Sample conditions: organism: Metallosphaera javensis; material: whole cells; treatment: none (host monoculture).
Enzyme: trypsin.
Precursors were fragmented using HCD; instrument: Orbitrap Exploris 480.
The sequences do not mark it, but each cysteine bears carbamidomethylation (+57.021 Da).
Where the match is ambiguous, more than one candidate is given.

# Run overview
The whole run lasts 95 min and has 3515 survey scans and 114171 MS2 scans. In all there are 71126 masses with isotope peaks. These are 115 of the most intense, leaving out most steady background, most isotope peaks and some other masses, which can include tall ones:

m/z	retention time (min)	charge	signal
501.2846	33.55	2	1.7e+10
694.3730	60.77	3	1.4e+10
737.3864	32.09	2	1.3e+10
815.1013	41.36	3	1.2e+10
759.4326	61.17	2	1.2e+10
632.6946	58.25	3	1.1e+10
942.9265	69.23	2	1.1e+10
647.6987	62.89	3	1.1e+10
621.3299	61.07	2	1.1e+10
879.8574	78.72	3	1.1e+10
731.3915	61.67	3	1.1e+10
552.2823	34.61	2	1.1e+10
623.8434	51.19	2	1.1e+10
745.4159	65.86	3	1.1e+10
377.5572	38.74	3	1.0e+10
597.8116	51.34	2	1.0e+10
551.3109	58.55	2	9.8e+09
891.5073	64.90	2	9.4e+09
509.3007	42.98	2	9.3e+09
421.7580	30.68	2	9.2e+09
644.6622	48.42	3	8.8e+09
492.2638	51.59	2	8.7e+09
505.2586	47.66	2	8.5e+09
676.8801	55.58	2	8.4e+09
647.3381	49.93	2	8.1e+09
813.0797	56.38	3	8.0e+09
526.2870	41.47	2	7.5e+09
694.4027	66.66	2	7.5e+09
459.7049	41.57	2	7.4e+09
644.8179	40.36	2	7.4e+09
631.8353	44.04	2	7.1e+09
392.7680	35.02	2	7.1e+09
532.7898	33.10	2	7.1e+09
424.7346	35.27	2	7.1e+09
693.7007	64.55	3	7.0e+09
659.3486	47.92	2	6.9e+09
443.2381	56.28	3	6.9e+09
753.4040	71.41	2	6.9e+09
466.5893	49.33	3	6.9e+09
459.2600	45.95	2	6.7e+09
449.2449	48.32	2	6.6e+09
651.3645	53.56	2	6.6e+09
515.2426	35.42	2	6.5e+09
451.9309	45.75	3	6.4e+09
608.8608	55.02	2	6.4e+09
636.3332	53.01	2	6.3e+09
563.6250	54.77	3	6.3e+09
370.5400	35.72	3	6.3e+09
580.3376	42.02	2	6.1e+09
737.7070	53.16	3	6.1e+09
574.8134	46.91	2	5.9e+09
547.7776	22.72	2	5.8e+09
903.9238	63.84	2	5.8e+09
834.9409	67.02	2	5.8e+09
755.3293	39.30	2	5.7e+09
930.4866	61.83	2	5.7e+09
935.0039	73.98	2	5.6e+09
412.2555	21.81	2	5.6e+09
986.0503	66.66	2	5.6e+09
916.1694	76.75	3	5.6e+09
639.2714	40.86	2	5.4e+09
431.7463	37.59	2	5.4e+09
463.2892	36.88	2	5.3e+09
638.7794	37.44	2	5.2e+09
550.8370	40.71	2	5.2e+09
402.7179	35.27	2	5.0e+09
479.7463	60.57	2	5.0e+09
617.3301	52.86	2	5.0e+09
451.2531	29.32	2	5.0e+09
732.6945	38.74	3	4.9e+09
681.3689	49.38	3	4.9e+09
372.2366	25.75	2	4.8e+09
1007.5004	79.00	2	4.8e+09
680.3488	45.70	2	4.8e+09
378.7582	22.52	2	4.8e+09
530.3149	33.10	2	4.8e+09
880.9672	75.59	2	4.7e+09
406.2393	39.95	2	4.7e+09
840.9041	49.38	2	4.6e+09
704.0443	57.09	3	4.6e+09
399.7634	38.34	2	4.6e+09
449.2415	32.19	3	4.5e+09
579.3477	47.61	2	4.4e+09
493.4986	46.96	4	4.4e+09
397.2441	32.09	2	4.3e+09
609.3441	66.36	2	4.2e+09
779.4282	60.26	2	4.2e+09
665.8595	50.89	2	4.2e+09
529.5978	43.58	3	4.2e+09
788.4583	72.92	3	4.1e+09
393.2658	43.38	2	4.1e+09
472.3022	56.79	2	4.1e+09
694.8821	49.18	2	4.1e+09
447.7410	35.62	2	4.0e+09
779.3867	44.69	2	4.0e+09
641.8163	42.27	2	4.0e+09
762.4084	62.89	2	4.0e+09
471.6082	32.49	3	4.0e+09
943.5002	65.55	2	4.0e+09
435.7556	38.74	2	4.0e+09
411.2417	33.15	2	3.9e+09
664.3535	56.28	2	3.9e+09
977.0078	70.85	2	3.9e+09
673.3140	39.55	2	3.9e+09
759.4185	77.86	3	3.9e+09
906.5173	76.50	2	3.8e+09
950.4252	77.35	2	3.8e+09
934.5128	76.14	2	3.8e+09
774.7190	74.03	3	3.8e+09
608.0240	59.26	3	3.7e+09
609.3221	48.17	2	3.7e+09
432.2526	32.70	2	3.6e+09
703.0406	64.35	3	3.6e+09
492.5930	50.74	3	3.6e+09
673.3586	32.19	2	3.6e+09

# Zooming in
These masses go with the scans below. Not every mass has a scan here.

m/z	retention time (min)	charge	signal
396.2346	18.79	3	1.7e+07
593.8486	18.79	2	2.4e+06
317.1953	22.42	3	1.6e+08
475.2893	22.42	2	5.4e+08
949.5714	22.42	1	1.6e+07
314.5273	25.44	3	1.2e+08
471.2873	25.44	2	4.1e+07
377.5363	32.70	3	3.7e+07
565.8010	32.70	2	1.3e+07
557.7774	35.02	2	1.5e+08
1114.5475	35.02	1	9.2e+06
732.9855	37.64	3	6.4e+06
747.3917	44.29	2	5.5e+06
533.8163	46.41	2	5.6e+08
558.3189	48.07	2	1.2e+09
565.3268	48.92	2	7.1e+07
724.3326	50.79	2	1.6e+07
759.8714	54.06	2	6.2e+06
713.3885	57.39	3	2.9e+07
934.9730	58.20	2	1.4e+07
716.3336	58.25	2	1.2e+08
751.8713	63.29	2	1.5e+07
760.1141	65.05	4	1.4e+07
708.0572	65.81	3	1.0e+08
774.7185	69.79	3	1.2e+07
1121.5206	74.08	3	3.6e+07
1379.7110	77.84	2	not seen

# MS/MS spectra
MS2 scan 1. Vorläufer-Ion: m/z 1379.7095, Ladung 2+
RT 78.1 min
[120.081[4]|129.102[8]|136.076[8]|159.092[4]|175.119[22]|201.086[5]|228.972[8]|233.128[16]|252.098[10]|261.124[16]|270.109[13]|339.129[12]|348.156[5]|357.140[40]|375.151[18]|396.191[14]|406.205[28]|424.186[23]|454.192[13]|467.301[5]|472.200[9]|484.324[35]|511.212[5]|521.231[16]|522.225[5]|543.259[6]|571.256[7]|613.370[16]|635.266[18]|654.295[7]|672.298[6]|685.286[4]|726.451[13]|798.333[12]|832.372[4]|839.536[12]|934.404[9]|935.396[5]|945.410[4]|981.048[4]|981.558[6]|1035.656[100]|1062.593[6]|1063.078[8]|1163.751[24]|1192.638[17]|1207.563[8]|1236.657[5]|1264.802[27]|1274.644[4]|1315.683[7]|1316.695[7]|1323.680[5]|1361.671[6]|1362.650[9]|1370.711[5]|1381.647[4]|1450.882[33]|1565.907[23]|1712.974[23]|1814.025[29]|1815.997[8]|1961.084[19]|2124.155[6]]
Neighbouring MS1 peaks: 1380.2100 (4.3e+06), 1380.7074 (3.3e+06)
Interpretation: (+42.01)-ASSSPYYFTFDWTKPVLIEPIVR
ID confidence: high, 99%
Ions assigned:
Imm-F: 120.081
Imm-Y: 136.076
Imm-W: 159.092
y1: 175.119
b2: 201.086
int PY-CO: 233.128
int PY: 261.124
b3-H2O: 270.109
int SPY: 348.156
b4-H2O: 357.140
b4: 375.151
int FTF: 396.191
int PYY: 424.186
b5-H2O: 454.192
y4-NH3: 467.301
b5: 472.200
y4: 484.324
int PYYF: 571.256
y5: 613.370
b6: 635.266
y6: 726.451
b7: 798.333
y7: 839.536
y16 2+: 981.048
y16 2+ isotope: 981.558
y9: 1035.656
y10: 1163.751
y19 2+: 1192.638
y11: 1264.802
precursor-H2O 2+: 1370.711
y12: 1450.882
y13: 1565.907
y14: 1712.974
y15: 1814.025
y16: 1961.084
y17: 2124.155

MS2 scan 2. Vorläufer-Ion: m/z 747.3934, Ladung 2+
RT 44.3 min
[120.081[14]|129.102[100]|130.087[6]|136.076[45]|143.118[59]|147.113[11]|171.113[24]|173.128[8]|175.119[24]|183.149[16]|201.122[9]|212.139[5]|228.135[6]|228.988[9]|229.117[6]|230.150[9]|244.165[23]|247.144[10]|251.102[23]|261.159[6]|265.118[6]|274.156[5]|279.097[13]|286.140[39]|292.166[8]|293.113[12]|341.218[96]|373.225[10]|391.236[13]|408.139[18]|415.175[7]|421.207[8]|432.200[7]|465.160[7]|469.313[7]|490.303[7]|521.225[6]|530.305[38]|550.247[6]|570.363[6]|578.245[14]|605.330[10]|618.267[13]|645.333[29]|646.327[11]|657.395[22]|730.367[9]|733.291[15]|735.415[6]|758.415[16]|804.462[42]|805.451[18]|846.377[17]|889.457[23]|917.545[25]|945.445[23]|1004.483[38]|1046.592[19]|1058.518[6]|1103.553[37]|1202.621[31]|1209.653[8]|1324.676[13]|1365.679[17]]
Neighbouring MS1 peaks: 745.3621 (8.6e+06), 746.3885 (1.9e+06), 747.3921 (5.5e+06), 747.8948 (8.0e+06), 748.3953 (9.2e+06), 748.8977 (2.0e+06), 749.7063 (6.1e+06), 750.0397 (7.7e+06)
Interpretation: KYVVDMLNGS(+27.99)AIR
ID confidence: medium, 80%
Ions assigned:
Imm-Y: 136.076
y1: 175.119
b2-H2O: 274.156
b2: 292.166
b3-H2O: 373.225
b3: 391.236
b4: 490.303
b5: 605.330
y6: 645.333
y7: 758.415
y8: 889.457
y9: 1004.483
y10: 1103.553
y11: 1202.621
y12: 1365.679

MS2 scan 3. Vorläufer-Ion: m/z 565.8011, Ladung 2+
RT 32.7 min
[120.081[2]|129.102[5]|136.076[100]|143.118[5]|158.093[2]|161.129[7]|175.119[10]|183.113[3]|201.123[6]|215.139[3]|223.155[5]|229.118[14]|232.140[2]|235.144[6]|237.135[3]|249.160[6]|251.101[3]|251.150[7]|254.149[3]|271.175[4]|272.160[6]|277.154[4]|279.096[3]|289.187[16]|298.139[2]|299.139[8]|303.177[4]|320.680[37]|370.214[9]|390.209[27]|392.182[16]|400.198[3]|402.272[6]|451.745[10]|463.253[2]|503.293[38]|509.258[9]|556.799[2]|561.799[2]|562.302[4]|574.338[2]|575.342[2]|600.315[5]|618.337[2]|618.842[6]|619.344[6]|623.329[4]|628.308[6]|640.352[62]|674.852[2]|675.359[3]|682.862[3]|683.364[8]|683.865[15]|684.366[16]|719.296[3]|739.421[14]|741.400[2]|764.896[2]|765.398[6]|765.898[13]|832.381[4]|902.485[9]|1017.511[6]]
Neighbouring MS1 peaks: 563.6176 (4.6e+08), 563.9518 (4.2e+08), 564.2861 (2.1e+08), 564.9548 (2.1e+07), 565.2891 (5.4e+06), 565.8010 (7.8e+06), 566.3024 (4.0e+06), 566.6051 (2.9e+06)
Interpretation: LDYVHLSAGR
ID confidence: high, 99%
Ions assigned:
Imm-Y: 136.076
y1-NH3: 158.093
y1: 175.119
a2: 201.123
int HL-CO: 223.155
b2: 229.118
y2: 232.140
int VH: 237.135
int DY-CO: 251.101
int HL: 251.150
int LSA-H2O: 254.149
int LSA: 272.160
int DY: 279.096
y3: 303.177
y6 2+: 320.680
y7 2+: 370.214
y4: 390.209
b3: 392.182
int YVH: 400.198
y8 2+: 451.745
y5: 503.293
y9 2+: 509.258
precursor-H2O 2+: 556.799
a5: 600.315
y6-NH3: 623.329
b5: 628.308
y6: 640.352
y7: 739.421
y8: 902.485
y9: 1017.511

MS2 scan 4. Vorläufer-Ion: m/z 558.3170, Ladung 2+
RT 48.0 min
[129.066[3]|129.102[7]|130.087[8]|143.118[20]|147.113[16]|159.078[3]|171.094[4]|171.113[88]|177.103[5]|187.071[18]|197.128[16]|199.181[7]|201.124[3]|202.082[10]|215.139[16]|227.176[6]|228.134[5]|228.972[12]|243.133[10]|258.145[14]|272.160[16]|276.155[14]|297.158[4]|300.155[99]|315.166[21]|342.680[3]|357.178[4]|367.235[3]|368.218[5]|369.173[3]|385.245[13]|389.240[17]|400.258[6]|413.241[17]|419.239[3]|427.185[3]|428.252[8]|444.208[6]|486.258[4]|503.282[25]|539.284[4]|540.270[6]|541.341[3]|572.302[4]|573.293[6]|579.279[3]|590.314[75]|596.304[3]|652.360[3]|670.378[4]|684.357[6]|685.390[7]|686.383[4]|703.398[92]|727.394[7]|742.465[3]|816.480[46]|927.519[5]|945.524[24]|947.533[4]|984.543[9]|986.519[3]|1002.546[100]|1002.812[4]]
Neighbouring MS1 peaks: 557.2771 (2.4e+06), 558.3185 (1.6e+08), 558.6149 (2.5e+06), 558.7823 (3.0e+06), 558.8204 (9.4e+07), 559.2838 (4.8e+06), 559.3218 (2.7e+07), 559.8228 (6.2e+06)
Interpretation: IGEILSNLEK
ID confidence: high, 99%
Ions assigned:
y1-H2O: 129.102
y1-NH3: 130.087
a2: 143.118
y1: 147.113
int GE-CO: 159.078
b2: 171.113
int GE: 187.071
int IL-CO: 199.181
int LS: 201.124
int SN: 202.082
int EI-CO: 215.139
int IL: 227.176
int NL: 228.134
int EI: 243.133
y2-H2O: 258.145
a3: 272.160
y2: 276.155
int LSN-H2O: 297.158
b3: 300.155
int LSN: 315.166
int NLE: 357.178
a4: 385.245
y3: 389.240
b4: 413.241
int ILSN: 428.252
int SNLE: 444.208
y4-NH3: 486.258
y4: 503.282
y5-H2O: 572.302
y5-NH3: 573.293
y5: 590.314
y6-H2O: 685.390
y6: 703.398
b7: 727.394
y7: 816.480
y8-H2O: 927.519
y8: 945.524
y9-H2O: 984.543
y9: 1002.546

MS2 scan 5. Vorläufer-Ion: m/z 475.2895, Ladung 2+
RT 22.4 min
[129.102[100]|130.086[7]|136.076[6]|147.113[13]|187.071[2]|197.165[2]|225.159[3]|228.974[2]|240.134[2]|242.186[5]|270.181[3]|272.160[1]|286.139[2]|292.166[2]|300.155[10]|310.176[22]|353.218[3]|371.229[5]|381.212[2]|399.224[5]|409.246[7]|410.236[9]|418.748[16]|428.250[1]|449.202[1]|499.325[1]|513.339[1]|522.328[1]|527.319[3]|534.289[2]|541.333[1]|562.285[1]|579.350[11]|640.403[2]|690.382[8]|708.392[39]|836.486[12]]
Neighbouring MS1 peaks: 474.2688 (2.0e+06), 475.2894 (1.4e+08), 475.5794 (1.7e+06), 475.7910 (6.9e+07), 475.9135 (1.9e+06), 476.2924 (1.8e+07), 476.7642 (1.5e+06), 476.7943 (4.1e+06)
Interpretation: LKEGIVYK
ID confidence: high, 99%
Ions assigned:
y1-H2O: 129.102
y1-NH3: 130.086
Imm-Y: 136.076
y1: 147.113
int EG: 187.071
b2-NH3: 225.159
b2: 242.186
int GIV: 270.181
y2-H2O: 292.166
int EGI: 300.155
y2: 310.176
b3-H2O: 353.218
b3: 371.229
int EGIV: 399.224
y3: 409.246
b4-H2O: 410.236
y7 2+: 418.748
b4: 428.250
a5: 513.339
y4: 522.328
b5: 541.333
y5: 579.350
b6: 640.403
y6-H2O: 690.382
y6: 708.392
y7: 836.486

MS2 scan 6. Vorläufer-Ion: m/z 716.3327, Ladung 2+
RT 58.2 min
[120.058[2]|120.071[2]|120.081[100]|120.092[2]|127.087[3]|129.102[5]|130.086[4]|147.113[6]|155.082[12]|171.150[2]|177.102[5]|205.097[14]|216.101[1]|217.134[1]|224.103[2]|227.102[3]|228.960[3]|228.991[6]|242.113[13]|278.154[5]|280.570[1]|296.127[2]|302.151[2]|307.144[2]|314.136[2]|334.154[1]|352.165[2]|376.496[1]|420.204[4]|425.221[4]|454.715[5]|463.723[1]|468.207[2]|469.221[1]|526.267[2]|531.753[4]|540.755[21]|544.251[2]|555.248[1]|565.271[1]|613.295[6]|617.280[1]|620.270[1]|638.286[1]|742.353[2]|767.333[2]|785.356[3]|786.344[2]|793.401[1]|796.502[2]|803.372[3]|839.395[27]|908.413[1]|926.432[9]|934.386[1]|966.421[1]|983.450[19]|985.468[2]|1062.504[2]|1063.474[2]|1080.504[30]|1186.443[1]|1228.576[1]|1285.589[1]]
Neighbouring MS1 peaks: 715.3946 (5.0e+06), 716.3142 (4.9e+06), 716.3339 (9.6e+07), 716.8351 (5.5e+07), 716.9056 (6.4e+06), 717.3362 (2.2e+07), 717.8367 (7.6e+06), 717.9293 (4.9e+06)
Interpretation: FGFPGSPESTFMK
ID confidence: high, 99%
Ions assigned:
Imm-F: 120.081
int PG-CO: 127.087
y1-H2O: 129.102
y1-NH3: 130.086
y1: 147.113
int PG: 155.082
a2: 177.102
b2: 205.097
int PGS-H2O: 224.103
int PE: 227.102
int PGS: 242.113
y2: 278.154
int SPE-H2O: 296.127
int GFP: 302.151
int SPE: 314.136
b3-H2O: 334.154
b3: 352.165
y7 2+: 420.204
y3: 425.221
y8-H2O 2+: 454.715
y8 2+: 463.723
int PGSPE: 468.207
y4: 526.267
y10-H2O 2+: 531.753
y10 2+: 540.755
y5: 613.295
y6: 742.353
y7: 839.395
y8-H2O: 908.413
y8: 926.432
y9-NH3: 966.421
y9: 983.450
y10-H2O: 1062.504
y10-NH3: 1063.474
y10: 1080.504

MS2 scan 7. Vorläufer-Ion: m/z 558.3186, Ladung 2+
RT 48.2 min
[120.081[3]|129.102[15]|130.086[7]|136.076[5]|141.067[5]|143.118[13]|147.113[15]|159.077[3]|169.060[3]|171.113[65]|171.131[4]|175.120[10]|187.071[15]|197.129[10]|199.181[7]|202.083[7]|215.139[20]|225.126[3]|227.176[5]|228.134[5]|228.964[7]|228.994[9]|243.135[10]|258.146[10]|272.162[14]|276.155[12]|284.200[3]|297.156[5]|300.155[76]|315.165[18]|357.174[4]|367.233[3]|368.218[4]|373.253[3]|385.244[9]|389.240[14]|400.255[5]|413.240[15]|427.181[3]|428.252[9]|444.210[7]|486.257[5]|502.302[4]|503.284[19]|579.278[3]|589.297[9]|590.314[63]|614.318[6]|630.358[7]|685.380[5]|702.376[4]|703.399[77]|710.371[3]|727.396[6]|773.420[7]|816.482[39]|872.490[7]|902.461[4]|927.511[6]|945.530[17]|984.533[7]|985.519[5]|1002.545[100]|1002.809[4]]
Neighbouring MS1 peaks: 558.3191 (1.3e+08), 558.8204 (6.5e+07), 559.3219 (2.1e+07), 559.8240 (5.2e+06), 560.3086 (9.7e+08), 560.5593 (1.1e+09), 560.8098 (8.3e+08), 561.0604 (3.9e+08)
Same precursor as scan 4 and at about the same time. Shared peaks include that scan's y2, y3, y4, y5, y6, y7, y8 and y9.
Interpretation: IGEILSNLEK
ID confidence: high, 99%
Ions assigned:
y1-H2O: 129.102
y1-NH3: 130.086
a2: 143.118
y1: 147.113
int GE-CO: 159.077
int GE-H2O: 169.060
b2: 171.113
int GE: 187.071
int IL-CO: 199.181
int SN: 202.083
int EI-CO: 215.139
int EI-H2O: 225.126
int IL: 227.176
int NL: 228.134
int EI: 243.135
y2-H2O: 258.146
a3: 272.162
y2: 276.155
int LSN-H2O: 297.156
b3: 300.155
int LSN: 315.165
int NLE: 357.174
a4: 385.244
y3: 389.240
b4: 413.240
int ILSN: 428.252
int SNLE: 444.210
y4-NH3: 486.257
y4: 503.284
y5: 590.314
y6: 703.399
b7-NH3: 710.371
b7: 727.396
y7: 816.482
y8-H2O: 927.511
y8: 945.530
y9-H2O: 984.533
y9-NH3: 985.519
y9: 1002.545

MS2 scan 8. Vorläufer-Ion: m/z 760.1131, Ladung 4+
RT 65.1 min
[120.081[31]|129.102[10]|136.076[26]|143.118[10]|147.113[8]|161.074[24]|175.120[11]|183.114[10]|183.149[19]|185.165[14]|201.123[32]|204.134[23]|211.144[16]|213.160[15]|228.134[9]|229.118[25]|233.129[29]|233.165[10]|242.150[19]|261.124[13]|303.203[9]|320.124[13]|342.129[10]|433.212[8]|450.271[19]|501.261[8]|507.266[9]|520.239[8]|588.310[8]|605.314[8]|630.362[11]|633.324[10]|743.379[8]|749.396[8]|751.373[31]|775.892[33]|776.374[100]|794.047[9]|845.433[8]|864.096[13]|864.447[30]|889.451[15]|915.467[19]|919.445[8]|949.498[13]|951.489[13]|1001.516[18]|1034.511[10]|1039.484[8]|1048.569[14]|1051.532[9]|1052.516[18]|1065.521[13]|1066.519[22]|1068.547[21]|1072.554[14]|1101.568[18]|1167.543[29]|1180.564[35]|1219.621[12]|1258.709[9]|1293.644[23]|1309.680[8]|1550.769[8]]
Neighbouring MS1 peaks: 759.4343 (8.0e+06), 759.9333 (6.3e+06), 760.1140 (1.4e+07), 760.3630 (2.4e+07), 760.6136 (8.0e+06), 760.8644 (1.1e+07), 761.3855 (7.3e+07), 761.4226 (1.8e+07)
Interpretation: GMPYPLHGEAFTGEPAYFAHIYEAVNR
ID confidence: fairly high, 90%
Ions assigned:
Imm-F: 120.081
Imm-Y: 136.076
a2: 161.074
y1: 175.120
y8 2+: 501.261
y5: 588.310
y6: 751.373
y13 2+: 775.892
y16 2+: 919.445
y8: 1001.516
y9: 1072.554
y10: 1219.621
y13: 1550.769

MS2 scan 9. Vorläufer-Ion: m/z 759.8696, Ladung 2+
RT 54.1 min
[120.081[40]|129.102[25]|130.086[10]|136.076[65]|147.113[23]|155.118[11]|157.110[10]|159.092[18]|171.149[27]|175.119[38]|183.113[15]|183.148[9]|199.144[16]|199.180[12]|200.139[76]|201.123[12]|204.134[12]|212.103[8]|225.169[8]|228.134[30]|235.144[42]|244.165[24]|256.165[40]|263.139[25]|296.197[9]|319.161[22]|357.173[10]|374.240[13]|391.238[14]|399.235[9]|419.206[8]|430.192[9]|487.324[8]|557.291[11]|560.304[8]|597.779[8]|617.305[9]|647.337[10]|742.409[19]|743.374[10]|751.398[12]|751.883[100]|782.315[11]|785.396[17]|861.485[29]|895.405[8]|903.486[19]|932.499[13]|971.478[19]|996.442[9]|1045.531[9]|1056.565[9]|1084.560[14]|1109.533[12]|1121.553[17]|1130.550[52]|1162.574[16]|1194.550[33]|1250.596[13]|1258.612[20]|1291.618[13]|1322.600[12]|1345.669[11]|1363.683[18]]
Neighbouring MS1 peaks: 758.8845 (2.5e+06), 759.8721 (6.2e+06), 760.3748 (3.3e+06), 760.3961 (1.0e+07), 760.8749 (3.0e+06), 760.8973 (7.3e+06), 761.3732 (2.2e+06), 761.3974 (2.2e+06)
Interpretation: VYFSGDM(+15.99)GAAIFPK
ID confidence: fairly high, 90%
Ions assigned:
Imm-F: 120.081
y1-H2O: 129.102
y1-NH3: 130.086
Imm-Y: 136.076
y1: 147.113
a2: 235.144
y2: 244.165
int AAI: 256.165
b2: 263.139
y3: 391.238
y11-CH4SO: 1045.531
y11: 1109.533

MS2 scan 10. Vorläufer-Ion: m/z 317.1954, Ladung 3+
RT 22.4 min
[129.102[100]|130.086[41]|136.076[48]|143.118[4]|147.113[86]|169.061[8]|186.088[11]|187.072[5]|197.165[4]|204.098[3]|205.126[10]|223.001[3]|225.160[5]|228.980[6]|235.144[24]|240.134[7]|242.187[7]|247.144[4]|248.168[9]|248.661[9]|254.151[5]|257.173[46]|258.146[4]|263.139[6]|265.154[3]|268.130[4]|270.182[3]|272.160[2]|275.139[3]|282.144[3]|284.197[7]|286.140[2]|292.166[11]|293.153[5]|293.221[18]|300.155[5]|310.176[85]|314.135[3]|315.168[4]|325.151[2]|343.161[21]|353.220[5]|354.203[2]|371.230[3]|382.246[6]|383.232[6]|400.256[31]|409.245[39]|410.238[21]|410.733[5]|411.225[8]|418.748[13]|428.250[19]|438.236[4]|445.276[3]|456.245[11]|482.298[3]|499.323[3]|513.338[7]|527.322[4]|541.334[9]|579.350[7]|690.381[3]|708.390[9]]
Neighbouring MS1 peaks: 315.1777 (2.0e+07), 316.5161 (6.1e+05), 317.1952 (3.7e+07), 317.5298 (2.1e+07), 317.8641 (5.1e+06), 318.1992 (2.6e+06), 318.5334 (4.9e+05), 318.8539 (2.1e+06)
The same neutral mass as scan 5, at another charge and at about the same time. Recurring here: scan 5's b4, b5, y1, y2, y3, y5, y6 and y7 2+.
Interpretation: LKEGIVYK
ID confidence: high, 99%
Ions assigned:
y1-H2O: 129.102
y1-NH3: 130.086
Imm-Y: 136.076
y1: 147.113
int EG-H2O: 169.061
int EG: 187.072
y3 2+: 205.126
b2-NH3: 225.160
int VY-CO: 235.144
int KE-H2O: 240.134
b2: 242.187
int KE: 258.146
int VY: 263.139
int GIV: 270.182
int EGI-H2O: 282.144
y2-H2O: 292.166
y2-NH3: 293.153
int EGI: 300.155
y2: 310.176
int KEG: 315.168
b3-H2O: 353.220
b3-NH3: 354.203
b3: 371.230
a4: 400.256
y3: 409.245
b4-H2O: 410.238
b4-NH3: 411.225
y7 2+: 418.748
b4: 428.250
a5: 513.338
b5: 541.334
y5: 579.350
y6-H2O: 690.381
y6: 708.390

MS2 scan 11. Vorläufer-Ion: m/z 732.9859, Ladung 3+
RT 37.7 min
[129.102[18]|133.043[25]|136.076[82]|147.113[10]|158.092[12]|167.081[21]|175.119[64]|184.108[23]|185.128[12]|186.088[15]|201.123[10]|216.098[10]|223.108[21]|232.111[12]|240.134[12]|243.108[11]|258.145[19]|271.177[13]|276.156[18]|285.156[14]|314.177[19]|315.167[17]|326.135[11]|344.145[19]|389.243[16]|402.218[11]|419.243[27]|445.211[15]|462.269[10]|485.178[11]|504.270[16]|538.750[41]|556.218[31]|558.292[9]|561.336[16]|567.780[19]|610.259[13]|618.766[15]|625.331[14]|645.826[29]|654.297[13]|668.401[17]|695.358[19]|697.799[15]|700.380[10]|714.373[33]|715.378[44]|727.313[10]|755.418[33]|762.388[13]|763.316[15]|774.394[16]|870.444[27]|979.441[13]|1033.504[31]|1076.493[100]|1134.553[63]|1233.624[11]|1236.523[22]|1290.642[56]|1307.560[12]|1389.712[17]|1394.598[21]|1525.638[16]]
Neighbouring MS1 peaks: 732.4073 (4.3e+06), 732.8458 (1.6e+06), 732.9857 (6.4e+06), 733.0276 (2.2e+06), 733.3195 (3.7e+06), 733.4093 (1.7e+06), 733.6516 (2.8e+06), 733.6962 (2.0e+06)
Interpretation: QMGANAVMSACPGCHYSLSR
ID confidence: high, 99%
Ions assigned:
Imm-C(cam): 133.043
Imm-Y: 136.076
y1-NH3: 158.092
y1: 175.119
a2: 232.111
int GAN: 243.108
int NAV: 285.156
y4: 462.269
b5-NH3: 485.178
y9 2+: 538.750
b6-NH3: 556.218
y10 2+: 618.766
y5: 625.331
y12 2+: 697.799
precursor-NH3 3+: 727.313
y6: 762.388
y13 2+: 763.316
y8: 979.441
y9: 1076.493
y10: 1236.523
y11: 1307.560
y12: 1394.598
y13: 1525.638

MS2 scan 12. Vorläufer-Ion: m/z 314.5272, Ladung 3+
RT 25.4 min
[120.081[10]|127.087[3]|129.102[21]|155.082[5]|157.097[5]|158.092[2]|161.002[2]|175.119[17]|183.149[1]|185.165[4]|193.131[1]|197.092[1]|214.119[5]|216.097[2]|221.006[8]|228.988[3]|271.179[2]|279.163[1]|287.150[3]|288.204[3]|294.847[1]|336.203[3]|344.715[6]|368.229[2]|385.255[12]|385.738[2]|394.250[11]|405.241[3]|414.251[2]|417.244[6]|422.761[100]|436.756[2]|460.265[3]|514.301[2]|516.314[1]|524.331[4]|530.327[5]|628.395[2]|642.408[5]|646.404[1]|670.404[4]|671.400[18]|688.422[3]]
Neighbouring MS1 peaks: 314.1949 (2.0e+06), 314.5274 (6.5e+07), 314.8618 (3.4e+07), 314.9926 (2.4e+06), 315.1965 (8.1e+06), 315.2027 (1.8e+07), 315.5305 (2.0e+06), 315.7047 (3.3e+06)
Interpretation: PGVFRPIR
ID confidence: high, 99%
Ions assigned:
Imm-F: 120.081
a2: 127.087
int GV-CO: 129.102
b2: 155.082
int GV: 157.097
y1-NH3: 158.092
y1: 175.119
y3 2+: 193.131
y4 2+: 271.179
b5 2+: 279.163
y2: 288.204
y5-NH3 2+: 336.203
y5 2+: 344.715
y3-NH3: 368.229
y3: 385.255
y6-NH3 2+: 385.738
y6 2+: 394.250
y7-NH3 2+: 414.251
y7 2+: 422.761
int GVFR: 460.265
y4-NH3: 524.331
y5-NH3: 671.400
y5: 688.422

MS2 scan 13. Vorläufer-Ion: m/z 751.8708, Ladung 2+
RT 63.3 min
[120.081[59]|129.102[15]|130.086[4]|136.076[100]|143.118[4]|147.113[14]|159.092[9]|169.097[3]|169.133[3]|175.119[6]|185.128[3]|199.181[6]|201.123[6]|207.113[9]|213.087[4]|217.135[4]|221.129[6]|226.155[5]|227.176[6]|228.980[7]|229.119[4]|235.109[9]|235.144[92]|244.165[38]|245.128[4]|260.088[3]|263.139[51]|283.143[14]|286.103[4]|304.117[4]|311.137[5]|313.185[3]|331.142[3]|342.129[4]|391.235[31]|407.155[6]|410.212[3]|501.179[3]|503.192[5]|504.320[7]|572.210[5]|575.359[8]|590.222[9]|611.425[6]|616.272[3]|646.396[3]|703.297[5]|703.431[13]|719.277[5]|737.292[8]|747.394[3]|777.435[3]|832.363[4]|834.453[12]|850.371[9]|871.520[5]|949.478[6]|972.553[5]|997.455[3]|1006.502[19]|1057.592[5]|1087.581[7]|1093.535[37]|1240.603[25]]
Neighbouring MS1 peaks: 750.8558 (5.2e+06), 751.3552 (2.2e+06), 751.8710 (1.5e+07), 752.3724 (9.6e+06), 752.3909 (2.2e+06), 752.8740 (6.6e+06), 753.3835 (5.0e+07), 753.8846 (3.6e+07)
Compared with scan 9, this peptide measures about 16.00 Da lighter. Shared peaks include scan 9's b2, y1, y2 and y3. Shifted by that mass: that scan's y11 to 1093.535.
Interpretation: VYFSGDMGAAIFPK
ID confidence: high, 99%
Ions assigned:
Imm-F: 120.081
y1-H2O: 129.102
y1-NH3: 130.086
Imm-Y: 136.076
y1: 147.113
int AI: 185.128
int FS-CO: 207.113
y2-H2O: 226.155
int FS: 235.109
a2: 235.144
y2: 244.165
b2-H2O: 245.128
int SGD: 260.088
b2: 263.139
int YF-CO: 283.143
int YF: 311.137
int GAAI: 313.185
int MGAA: 331.142
y3: 391.235
int FSGD: 407.155
b3: 410.212
y4: 504.320
y5: 575.359
y6: 646.396
y8: 834.453
y9: 949.478
y10: 1006.502
y11: 1093.535
y12: 1240.603

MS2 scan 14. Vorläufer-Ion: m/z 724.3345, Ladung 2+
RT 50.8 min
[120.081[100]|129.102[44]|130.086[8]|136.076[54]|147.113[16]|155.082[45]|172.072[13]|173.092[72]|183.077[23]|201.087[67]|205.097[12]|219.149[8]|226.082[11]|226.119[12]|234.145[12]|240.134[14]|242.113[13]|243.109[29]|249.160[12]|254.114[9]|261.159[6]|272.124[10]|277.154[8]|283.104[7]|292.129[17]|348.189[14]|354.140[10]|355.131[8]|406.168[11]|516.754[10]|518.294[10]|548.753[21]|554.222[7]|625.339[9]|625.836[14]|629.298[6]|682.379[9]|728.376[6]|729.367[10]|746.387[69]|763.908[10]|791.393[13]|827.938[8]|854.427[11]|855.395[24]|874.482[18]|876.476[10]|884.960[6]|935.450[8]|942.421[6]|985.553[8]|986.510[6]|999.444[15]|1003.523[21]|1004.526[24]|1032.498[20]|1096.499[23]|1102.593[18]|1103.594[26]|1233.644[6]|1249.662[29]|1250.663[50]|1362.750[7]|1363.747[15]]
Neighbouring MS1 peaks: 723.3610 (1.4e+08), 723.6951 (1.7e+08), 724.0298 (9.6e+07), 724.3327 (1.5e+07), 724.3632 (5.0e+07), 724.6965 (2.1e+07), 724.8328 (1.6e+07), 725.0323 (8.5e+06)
Compared with scan 6, this peptide measures about 16.00 Da heavier. Shared peaks include scan 6's b2 and y1. Shifted by that mass: that scan's y5 to 629.298, y7 to 855.395, y8 to 942.421, y9 to 999.444, y10 to 1096.499.
Interpretation: FGFPGSPESTFM(+15.99)K
ID confidence: high, 99%
Ions assigned:
Imm-F: 120.081
y1-H2O: 129.102
y1-NH3: 130.086
y1: 147.113
b2: 205.097
y10-CH4SO 2+: 516.754
y10 2+: 548.753
y5: 629.298
y7-CH4SO: 791.393
y7: 855.395
y9-CH4SO: 935.450
y8: 942.421
y9: 999.444
y10-CH4SO: 1032.498
y10: 1096.499

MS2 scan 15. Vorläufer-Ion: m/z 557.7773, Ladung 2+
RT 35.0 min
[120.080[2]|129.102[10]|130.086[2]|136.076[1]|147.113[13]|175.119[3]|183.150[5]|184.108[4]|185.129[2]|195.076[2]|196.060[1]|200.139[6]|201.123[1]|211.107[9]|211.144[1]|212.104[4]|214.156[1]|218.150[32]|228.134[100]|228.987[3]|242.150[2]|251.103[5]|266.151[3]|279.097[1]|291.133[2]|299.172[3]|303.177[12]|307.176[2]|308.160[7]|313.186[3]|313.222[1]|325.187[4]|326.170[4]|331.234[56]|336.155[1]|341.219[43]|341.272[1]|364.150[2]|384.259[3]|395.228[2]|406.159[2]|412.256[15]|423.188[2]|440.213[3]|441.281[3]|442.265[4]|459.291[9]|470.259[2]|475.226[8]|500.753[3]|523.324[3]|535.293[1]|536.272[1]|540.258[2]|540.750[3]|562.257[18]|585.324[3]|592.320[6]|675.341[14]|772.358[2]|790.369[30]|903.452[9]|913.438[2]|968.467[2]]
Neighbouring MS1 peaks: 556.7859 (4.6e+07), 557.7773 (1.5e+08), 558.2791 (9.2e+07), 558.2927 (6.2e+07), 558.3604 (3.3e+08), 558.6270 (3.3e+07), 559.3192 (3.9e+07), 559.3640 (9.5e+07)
Interpretation: NPLDLSGDAGR
ID confidence: high, 99%
Ions assigned:
y1: 175.119
a2: 184.108
b2-NH3: 195.076
b2: 212.104
y3: 303.177
b3-H2O: 307.176
b3-NH3: 308.160
b3: 325.187
int PLD: 326.170
b4-NH3: 423.188
b4: 440.213
y5: 475.226
y10 2+: 500.753
b5-NH3: 536.272
y6: 562.257
y7: 675.341
y8-H2O: 772.358
y8: 790.369
y9: 903.452

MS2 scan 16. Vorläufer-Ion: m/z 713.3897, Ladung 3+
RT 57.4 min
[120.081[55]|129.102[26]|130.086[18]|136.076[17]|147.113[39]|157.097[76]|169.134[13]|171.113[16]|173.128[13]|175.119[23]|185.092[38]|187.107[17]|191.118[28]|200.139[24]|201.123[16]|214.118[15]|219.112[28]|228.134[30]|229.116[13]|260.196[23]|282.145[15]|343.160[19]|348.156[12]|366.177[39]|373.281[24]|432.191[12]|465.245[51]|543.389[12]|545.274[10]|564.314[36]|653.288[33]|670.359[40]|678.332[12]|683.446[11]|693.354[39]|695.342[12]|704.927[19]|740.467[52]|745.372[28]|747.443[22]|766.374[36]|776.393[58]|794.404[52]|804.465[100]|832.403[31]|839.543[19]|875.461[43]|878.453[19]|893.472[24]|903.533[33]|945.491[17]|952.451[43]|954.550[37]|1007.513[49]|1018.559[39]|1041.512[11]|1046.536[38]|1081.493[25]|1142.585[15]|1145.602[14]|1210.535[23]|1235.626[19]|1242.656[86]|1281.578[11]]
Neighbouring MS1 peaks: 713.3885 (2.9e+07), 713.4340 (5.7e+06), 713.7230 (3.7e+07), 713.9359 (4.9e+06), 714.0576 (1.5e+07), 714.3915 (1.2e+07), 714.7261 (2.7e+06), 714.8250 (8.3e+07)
Interpretation: VEHVVETVNLDVGGM(+15.99)GIILK
ID confidence: high, 99%
Ions assigned:
y1-H2O: 129.102
y1-NH3: 130.086
y1: 147.113
int VG: 157.097
int GI: 171.113
int NL-CO: 200.139
a2: 201.123
int VN: 214.118
int NL: 228.134
b2: 229.116
y2: 260.196
int NLD: 343.160
b3: 366.177
y3: 373.281
b4: 465.245
y5: 543.389
b5: 564.314
y7-CH4SO: 683.446
b6: 693.354
y8-CH4SO: 740.467
y7: 747.443
b7-H2O: 776.393
b7: 794.404
y8: 804.465
b8-H2O: 875.461
b8: 893.472
y9: 903.533
b9: 1007.513
y10: 1018.559
b11: 1235.626

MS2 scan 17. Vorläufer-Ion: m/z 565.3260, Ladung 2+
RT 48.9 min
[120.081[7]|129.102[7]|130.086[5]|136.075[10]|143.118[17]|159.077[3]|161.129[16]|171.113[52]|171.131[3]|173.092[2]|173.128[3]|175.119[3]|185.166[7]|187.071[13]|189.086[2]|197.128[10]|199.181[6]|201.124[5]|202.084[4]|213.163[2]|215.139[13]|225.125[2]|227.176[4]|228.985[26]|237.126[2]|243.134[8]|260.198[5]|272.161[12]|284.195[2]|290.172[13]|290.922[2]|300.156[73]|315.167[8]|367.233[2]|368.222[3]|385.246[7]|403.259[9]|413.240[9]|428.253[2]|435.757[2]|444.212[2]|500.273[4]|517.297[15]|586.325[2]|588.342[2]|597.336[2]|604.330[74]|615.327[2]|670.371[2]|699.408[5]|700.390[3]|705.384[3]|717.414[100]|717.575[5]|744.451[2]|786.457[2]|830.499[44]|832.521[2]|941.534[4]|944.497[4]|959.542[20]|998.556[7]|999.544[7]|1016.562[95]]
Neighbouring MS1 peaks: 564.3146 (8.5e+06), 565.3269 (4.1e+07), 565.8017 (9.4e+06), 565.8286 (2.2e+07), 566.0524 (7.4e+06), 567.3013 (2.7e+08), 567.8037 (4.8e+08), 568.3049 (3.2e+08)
Relative to scan 7, the neutral mass is about 14.01 Da heavier. Recurring here: that scan's b2, b3 and b4. Shifted by that mass: scan 7's y1 to 161.129, y2 to 290.172, y3 to 403.259, y4 to 517.297, y5 to 604.330.
Interpretation: IGEILSNLEK(+14.02)
ID confidence: medium, 65%
Lower-ranked matches: IGEILSNLE(+14.02)K (very low, 25%)
Ions assigned (top candidate):
a2: 143.118
int GE-CO: 159.077
y1: 161.129
b2: 171.113
int LS-CO: 173.128
int GE: 187.071
int IL-CO: 199.181
int LS: 201.124
int SN: 202.084
int EI-CO: 215.139
int EI-H2O: 225.125
int IL: 227.176
int EI: 243.134
a3: 272.161
y2: 290.172
b3: 300.156
int LSN: 315.167
y3-H2O: 385.246
y3: 403.259
b4: 413.240
int ILSN: 428.253
int SNLE: 444.212
y4-NH3: 500.273
y4: 517.297
y5-H2O: 586.325
y5: 604.330
y6-H2O: 699.408
y6-NH3: 700.390
y6: 717.414
y7: 830.499
y8-H2O: 941.534
y8: 959.542
y9-H2O: 998.556
y9-NH3: 999.544
y9: 1016.562

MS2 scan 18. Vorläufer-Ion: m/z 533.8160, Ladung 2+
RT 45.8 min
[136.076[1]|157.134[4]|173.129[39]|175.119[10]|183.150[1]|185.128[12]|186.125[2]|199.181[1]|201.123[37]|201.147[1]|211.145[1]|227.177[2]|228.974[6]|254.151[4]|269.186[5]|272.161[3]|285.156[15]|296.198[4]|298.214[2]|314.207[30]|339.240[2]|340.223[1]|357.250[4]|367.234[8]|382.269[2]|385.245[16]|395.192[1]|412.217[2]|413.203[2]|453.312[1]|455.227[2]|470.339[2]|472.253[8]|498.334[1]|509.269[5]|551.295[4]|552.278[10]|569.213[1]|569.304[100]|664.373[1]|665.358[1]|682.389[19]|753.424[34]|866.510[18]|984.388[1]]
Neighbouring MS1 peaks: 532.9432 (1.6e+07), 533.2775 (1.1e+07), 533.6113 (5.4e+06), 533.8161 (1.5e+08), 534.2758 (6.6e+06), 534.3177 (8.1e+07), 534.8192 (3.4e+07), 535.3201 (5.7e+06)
Interpretation: SLLALPPAER
ID confidence: fairly high, 95%
Ions assigned:
int LA-CO: 157.134
a2: 173.129
y1: 175.119
int LP-CO: 183.150
int LA: 185.128
int LL-CO: 199.181
b2: 201.123
int LP: 211.145
int LL: 227.177
y5 2+: 285.156
b3-H2O: 296.198
int LLA: 298.214
b3: 314.207
a4: 357.250
b4-H2O: 367.234
b4: 385.245
int PPAE: 395.192
y4-NH3: 455.227
y4: 472.253
b5: 498.334
y5-H2O: 551.295
y5-NH3: 552.278
y5: 569.304
y6-H2O: 664.373
y6-NH3: 665.358
y6: 682.389
y7: 753.424
y8: 866.510

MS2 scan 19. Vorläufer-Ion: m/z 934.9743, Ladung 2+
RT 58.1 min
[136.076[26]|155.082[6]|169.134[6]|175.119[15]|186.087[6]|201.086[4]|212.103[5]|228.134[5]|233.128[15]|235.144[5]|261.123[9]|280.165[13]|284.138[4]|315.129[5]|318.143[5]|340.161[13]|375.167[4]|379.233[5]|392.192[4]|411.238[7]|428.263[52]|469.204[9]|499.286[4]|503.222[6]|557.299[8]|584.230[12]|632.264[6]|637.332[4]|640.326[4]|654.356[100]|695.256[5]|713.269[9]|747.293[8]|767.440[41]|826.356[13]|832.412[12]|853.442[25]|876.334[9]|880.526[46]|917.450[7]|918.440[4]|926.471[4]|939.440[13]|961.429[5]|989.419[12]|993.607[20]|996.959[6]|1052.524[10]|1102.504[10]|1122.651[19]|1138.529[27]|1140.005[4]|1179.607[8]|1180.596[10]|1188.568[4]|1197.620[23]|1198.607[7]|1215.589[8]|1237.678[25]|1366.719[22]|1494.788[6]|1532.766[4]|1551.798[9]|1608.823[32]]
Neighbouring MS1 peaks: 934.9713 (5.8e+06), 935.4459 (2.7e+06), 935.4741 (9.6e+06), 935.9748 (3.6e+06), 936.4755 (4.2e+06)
Interpretation: YPGGQEDEILLPEPGVR
ID confidence: high, 99%
Ions assigned:
Imm-Y: 136.076
int PG: 155.082
y1: 175.119
int GQ: 186.087
int PGG: 212.103
a2: 233.128
b2: 261.123
int GQE: 315.129
b3: 318.143
int PGGQ: 340.161
b4: 375.167
y4-NH3: 411.238
y4: 428.263
int PGGQE: 469.204
b5: 503.222
y5: 557.299
int PGGQED: 584.230
b6: 632.264
y6-NH3: 637.332
y6: 654.356
b7: 747.293
y7: 767.440
y16 2+: 853.442
b8: 876.334
y8: 880.526
a9: 961.429
b9: 989.419
y9: 993.607
b10: 1102.504
y10: 1122.651
b11: 1215.589
y11: 1237.678
y12: 1366.719
y13: 1494.788
y14: 1551.798
y15: 1608.823

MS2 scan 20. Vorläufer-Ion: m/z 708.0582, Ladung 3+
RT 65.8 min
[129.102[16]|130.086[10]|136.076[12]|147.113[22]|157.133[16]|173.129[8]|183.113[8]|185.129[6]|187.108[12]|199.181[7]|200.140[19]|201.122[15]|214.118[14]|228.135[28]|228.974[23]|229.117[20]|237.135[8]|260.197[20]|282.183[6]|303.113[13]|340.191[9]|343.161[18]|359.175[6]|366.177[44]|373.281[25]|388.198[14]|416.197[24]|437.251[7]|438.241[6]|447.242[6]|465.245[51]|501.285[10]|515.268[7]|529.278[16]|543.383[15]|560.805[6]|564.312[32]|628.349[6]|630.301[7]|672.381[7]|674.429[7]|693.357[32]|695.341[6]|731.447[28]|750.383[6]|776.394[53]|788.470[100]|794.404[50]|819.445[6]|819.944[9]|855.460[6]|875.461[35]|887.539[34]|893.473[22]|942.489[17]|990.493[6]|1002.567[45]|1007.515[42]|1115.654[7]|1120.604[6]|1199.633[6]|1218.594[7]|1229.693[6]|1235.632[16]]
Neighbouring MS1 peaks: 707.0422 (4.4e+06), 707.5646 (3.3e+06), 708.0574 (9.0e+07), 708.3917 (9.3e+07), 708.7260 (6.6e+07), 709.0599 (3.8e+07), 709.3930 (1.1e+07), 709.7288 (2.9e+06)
Against scan 16, the neutral mass is about 15.99 Da lighter. The peaks in common include scan 16's b7, b8, b9, b11, y1, y2, y3 and y5. Moved by the same mass: that scan's y7 to 731.447, y8 to 788.470, y9 to 887.539, y10 to 1002.567.
Interpretation: VEHVVETVNLDVGGMGIILK
ID confidence: high, 99%
Ions assigned:
y1-H2O: 129.102
y1-NH3: 130.086
y1: 147.113
int NL-CO: 200.140
a2: 201.122
int VN: 214.118
int NL: 228.135
b2: 229.117
int HV: 237.135
y2: 260.197
int GGMG: 303.113
int NLD: 343.161
int GMGI: 359.175
b3: 366.177
y3: 373.281
a4: 437.251
b8 2+: 447.242
b4: 465.245
y5: 543.383
b10 2+: 560.805
b5: 564.312
y6: 674.429
b6: 693.357
y7: 731.447
b7-H2O: 776.394
y8: 788.470
b7: 794.404
y9: 887.539
b8: 893.473
b9-NH3: 990.493
y10: 1002.567
b9: 1007.515
y11: 1115.654
b10: 1120.604
b11-NH3: 1218.594
y12: 1229.693
b11: 1235.632

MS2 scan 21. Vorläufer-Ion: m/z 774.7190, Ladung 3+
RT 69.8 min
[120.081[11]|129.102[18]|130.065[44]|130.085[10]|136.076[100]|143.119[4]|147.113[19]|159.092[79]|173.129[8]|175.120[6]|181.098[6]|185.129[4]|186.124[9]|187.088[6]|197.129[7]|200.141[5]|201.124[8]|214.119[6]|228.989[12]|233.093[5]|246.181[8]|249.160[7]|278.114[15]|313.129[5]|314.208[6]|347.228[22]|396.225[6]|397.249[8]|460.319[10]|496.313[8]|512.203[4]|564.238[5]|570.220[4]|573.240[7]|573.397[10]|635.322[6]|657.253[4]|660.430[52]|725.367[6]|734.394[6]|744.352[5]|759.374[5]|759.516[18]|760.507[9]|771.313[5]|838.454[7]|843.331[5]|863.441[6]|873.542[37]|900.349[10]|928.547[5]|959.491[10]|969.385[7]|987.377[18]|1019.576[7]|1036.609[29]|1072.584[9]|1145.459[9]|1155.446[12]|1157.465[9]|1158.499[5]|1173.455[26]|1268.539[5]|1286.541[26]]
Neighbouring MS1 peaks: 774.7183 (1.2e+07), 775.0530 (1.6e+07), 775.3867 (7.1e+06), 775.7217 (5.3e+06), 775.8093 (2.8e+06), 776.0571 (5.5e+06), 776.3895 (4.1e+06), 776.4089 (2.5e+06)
Interpretation: GSWTSDHESWIYNVSLLTVK
ID confidence: high, 99%
Ions assigned:
y1-H2O: 129.102
y1-NH3: 130.085
Imm-Y: 136.076
y1: 147.113
Imm-W: 159.092
int SL-CO: 173.129
int NV-CO: 186.124
int SL: 201.124
int NV: 214.119
y2: 246.181
int YN: 278.114
b3-H2O: 313.129
int SLL: 314.208
y3: 347.228
y4: 460.319
y5: 573.397
y6: 660.430
b7: 771.313
y8: 873.542
b8: 900.349
b9: 987.377
y9-NH3: 1019.576
y9: 1036.609
a10: 1145.459
b10-H2O: 1155.446
b10: 1173.455
b11-H2O: 1268.539
b11: 1286.541

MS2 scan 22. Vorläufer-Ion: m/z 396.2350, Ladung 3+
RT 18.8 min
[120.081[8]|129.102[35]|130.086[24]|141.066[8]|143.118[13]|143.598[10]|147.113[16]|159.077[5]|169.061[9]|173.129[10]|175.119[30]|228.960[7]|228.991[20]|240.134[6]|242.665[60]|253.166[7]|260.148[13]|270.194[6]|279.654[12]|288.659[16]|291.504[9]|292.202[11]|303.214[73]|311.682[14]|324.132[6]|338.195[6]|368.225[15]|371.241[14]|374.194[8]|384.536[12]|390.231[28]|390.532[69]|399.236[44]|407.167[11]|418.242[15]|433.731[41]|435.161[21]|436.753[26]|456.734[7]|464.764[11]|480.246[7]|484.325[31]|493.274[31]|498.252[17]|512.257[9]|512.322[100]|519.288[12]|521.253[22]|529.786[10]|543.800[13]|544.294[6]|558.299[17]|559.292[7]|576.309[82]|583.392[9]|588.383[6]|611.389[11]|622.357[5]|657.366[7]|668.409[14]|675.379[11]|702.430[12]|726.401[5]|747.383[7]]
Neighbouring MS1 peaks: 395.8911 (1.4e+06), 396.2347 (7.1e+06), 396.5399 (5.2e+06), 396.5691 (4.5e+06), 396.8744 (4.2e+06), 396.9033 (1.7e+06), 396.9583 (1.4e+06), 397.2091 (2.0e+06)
Interpretation: LREIVGTDKR
ID confidence: high, 99%
Ions assigned:
int GT-H2O: 141.066
y2-NH3 2+: 143.598
int GT: 159.077
y1: 175.119
b2-NH3: 253.166
y4 2+: 260.148
b2: 270.194
y5-H2O 2+: 279.654
y5 2+: 288.659
y2: 303.214
y6 2+: 338.195
a3: 371.241
precursor-H2O 3+: 390.231
b3: 399.236
y3: 418.242
a4: 484.325
b4: 512.322
y4: 519.288
y5-H2O: 558.299
y5: 576.309
a5: 583.392
b5: 611.389
y6-H2O: 657.366
b6: 668.409
y6: 675.379

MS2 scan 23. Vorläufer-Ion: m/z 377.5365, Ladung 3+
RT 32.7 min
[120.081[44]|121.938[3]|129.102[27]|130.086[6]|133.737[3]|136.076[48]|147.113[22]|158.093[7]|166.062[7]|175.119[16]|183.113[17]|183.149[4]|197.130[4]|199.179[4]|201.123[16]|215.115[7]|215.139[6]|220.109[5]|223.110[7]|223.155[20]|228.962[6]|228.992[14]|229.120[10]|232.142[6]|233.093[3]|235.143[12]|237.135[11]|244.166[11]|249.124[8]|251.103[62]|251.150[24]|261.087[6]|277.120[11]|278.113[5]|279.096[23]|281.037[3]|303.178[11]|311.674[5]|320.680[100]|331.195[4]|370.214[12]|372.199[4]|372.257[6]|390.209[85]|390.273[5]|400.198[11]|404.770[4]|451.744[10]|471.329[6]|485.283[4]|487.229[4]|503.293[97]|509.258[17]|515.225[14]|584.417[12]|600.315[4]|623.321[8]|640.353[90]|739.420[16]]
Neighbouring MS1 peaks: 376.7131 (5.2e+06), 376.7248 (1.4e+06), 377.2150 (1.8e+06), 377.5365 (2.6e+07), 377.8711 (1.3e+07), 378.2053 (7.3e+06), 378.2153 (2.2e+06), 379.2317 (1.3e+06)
Same neutral mass as scan 3, at another charge and at about the same time. The peaks in common include that scan's y4, y5, y6, y6 2+, y7, y7 2+, y8 2+ and y9 2+.
Interpretation: LDYVHLSAGR
ID confidence: high, 99%
Ions assigned:
Imm-Y: 136.076
y1-NH3: 158.093
y1: 175.119
a2: 201.123
y2-NH3: 215.115
int HL-CO: 223.155
b2: 229.120
y2: 232.142
int VH: 237.135
int DY-CO: 251.103
int HL: 251.150
int DY: 279.096
y3: 303.178
y6-H2O 2+: 311.674
y6 2+: 320.680
y7 2+: 370.214
y4-H2O: 372.199
y4: 390.209
int YVH: 400.198
y8 2+: 451.744
y5-H2O: 485.283
y5: 503.293
y9 2+: 509.258
int DYVH: 515.225
y6-NH3: 623.321
y6: 640.353
y7: 739.420

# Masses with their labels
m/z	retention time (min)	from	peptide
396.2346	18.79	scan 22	LREIVGTDKR
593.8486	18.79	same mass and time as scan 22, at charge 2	LREIVGTDKR
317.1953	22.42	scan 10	LKEGIVYK
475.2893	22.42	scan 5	LKEGIVYK
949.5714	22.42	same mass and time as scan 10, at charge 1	LKEGIVYK
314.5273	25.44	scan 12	PGVFRPIR
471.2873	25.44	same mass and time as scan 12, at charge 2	PGVFRPIR
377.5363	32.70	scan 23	LDYVHLSAGR
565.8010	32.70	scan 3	LDYVHLSAGR
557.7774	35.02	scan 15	NPLDLSGDAGR
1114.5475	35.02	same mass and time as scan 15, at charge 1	NPLDLSGDAGR
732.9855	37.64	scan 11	QMGANAVMSACPGCHYSLSR
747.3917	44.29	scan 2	KYVVDMLNGS(+27.99)AIR (uncertain)
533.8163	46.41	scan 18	SLLALPPAER
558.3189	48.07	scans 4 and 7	IGEILSNLEK
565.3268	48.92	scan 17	IGEILSNLEK(+14.02) (site uncertain)
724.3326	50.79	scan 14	FGFPGSPESTFM(+15.99)K
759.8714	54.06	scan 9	VYFSGDM(+15.99)GAAIFPK
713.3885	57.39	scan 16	VEHVVETVNLDVGGM(+15.99)GIILK
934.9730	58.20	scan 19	YPGGQEDEILLPEPGVR
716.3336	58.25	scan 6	FGFPGSPESTFMK
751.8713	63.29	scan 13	VYFSGDMGAAIFPK
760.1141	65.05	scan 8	GMPYPLHGEAFTGEPAYFAHIYEAVNR
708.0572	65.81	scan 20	VEHVVETVNLDVGGMGIILK
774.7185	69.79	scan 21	GSWTSDHESWIYNVSLLTVK
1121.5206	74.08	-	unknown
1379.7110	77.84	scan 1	(+42.01)-ASSSPYYFTFDWTKPVLIEPIVR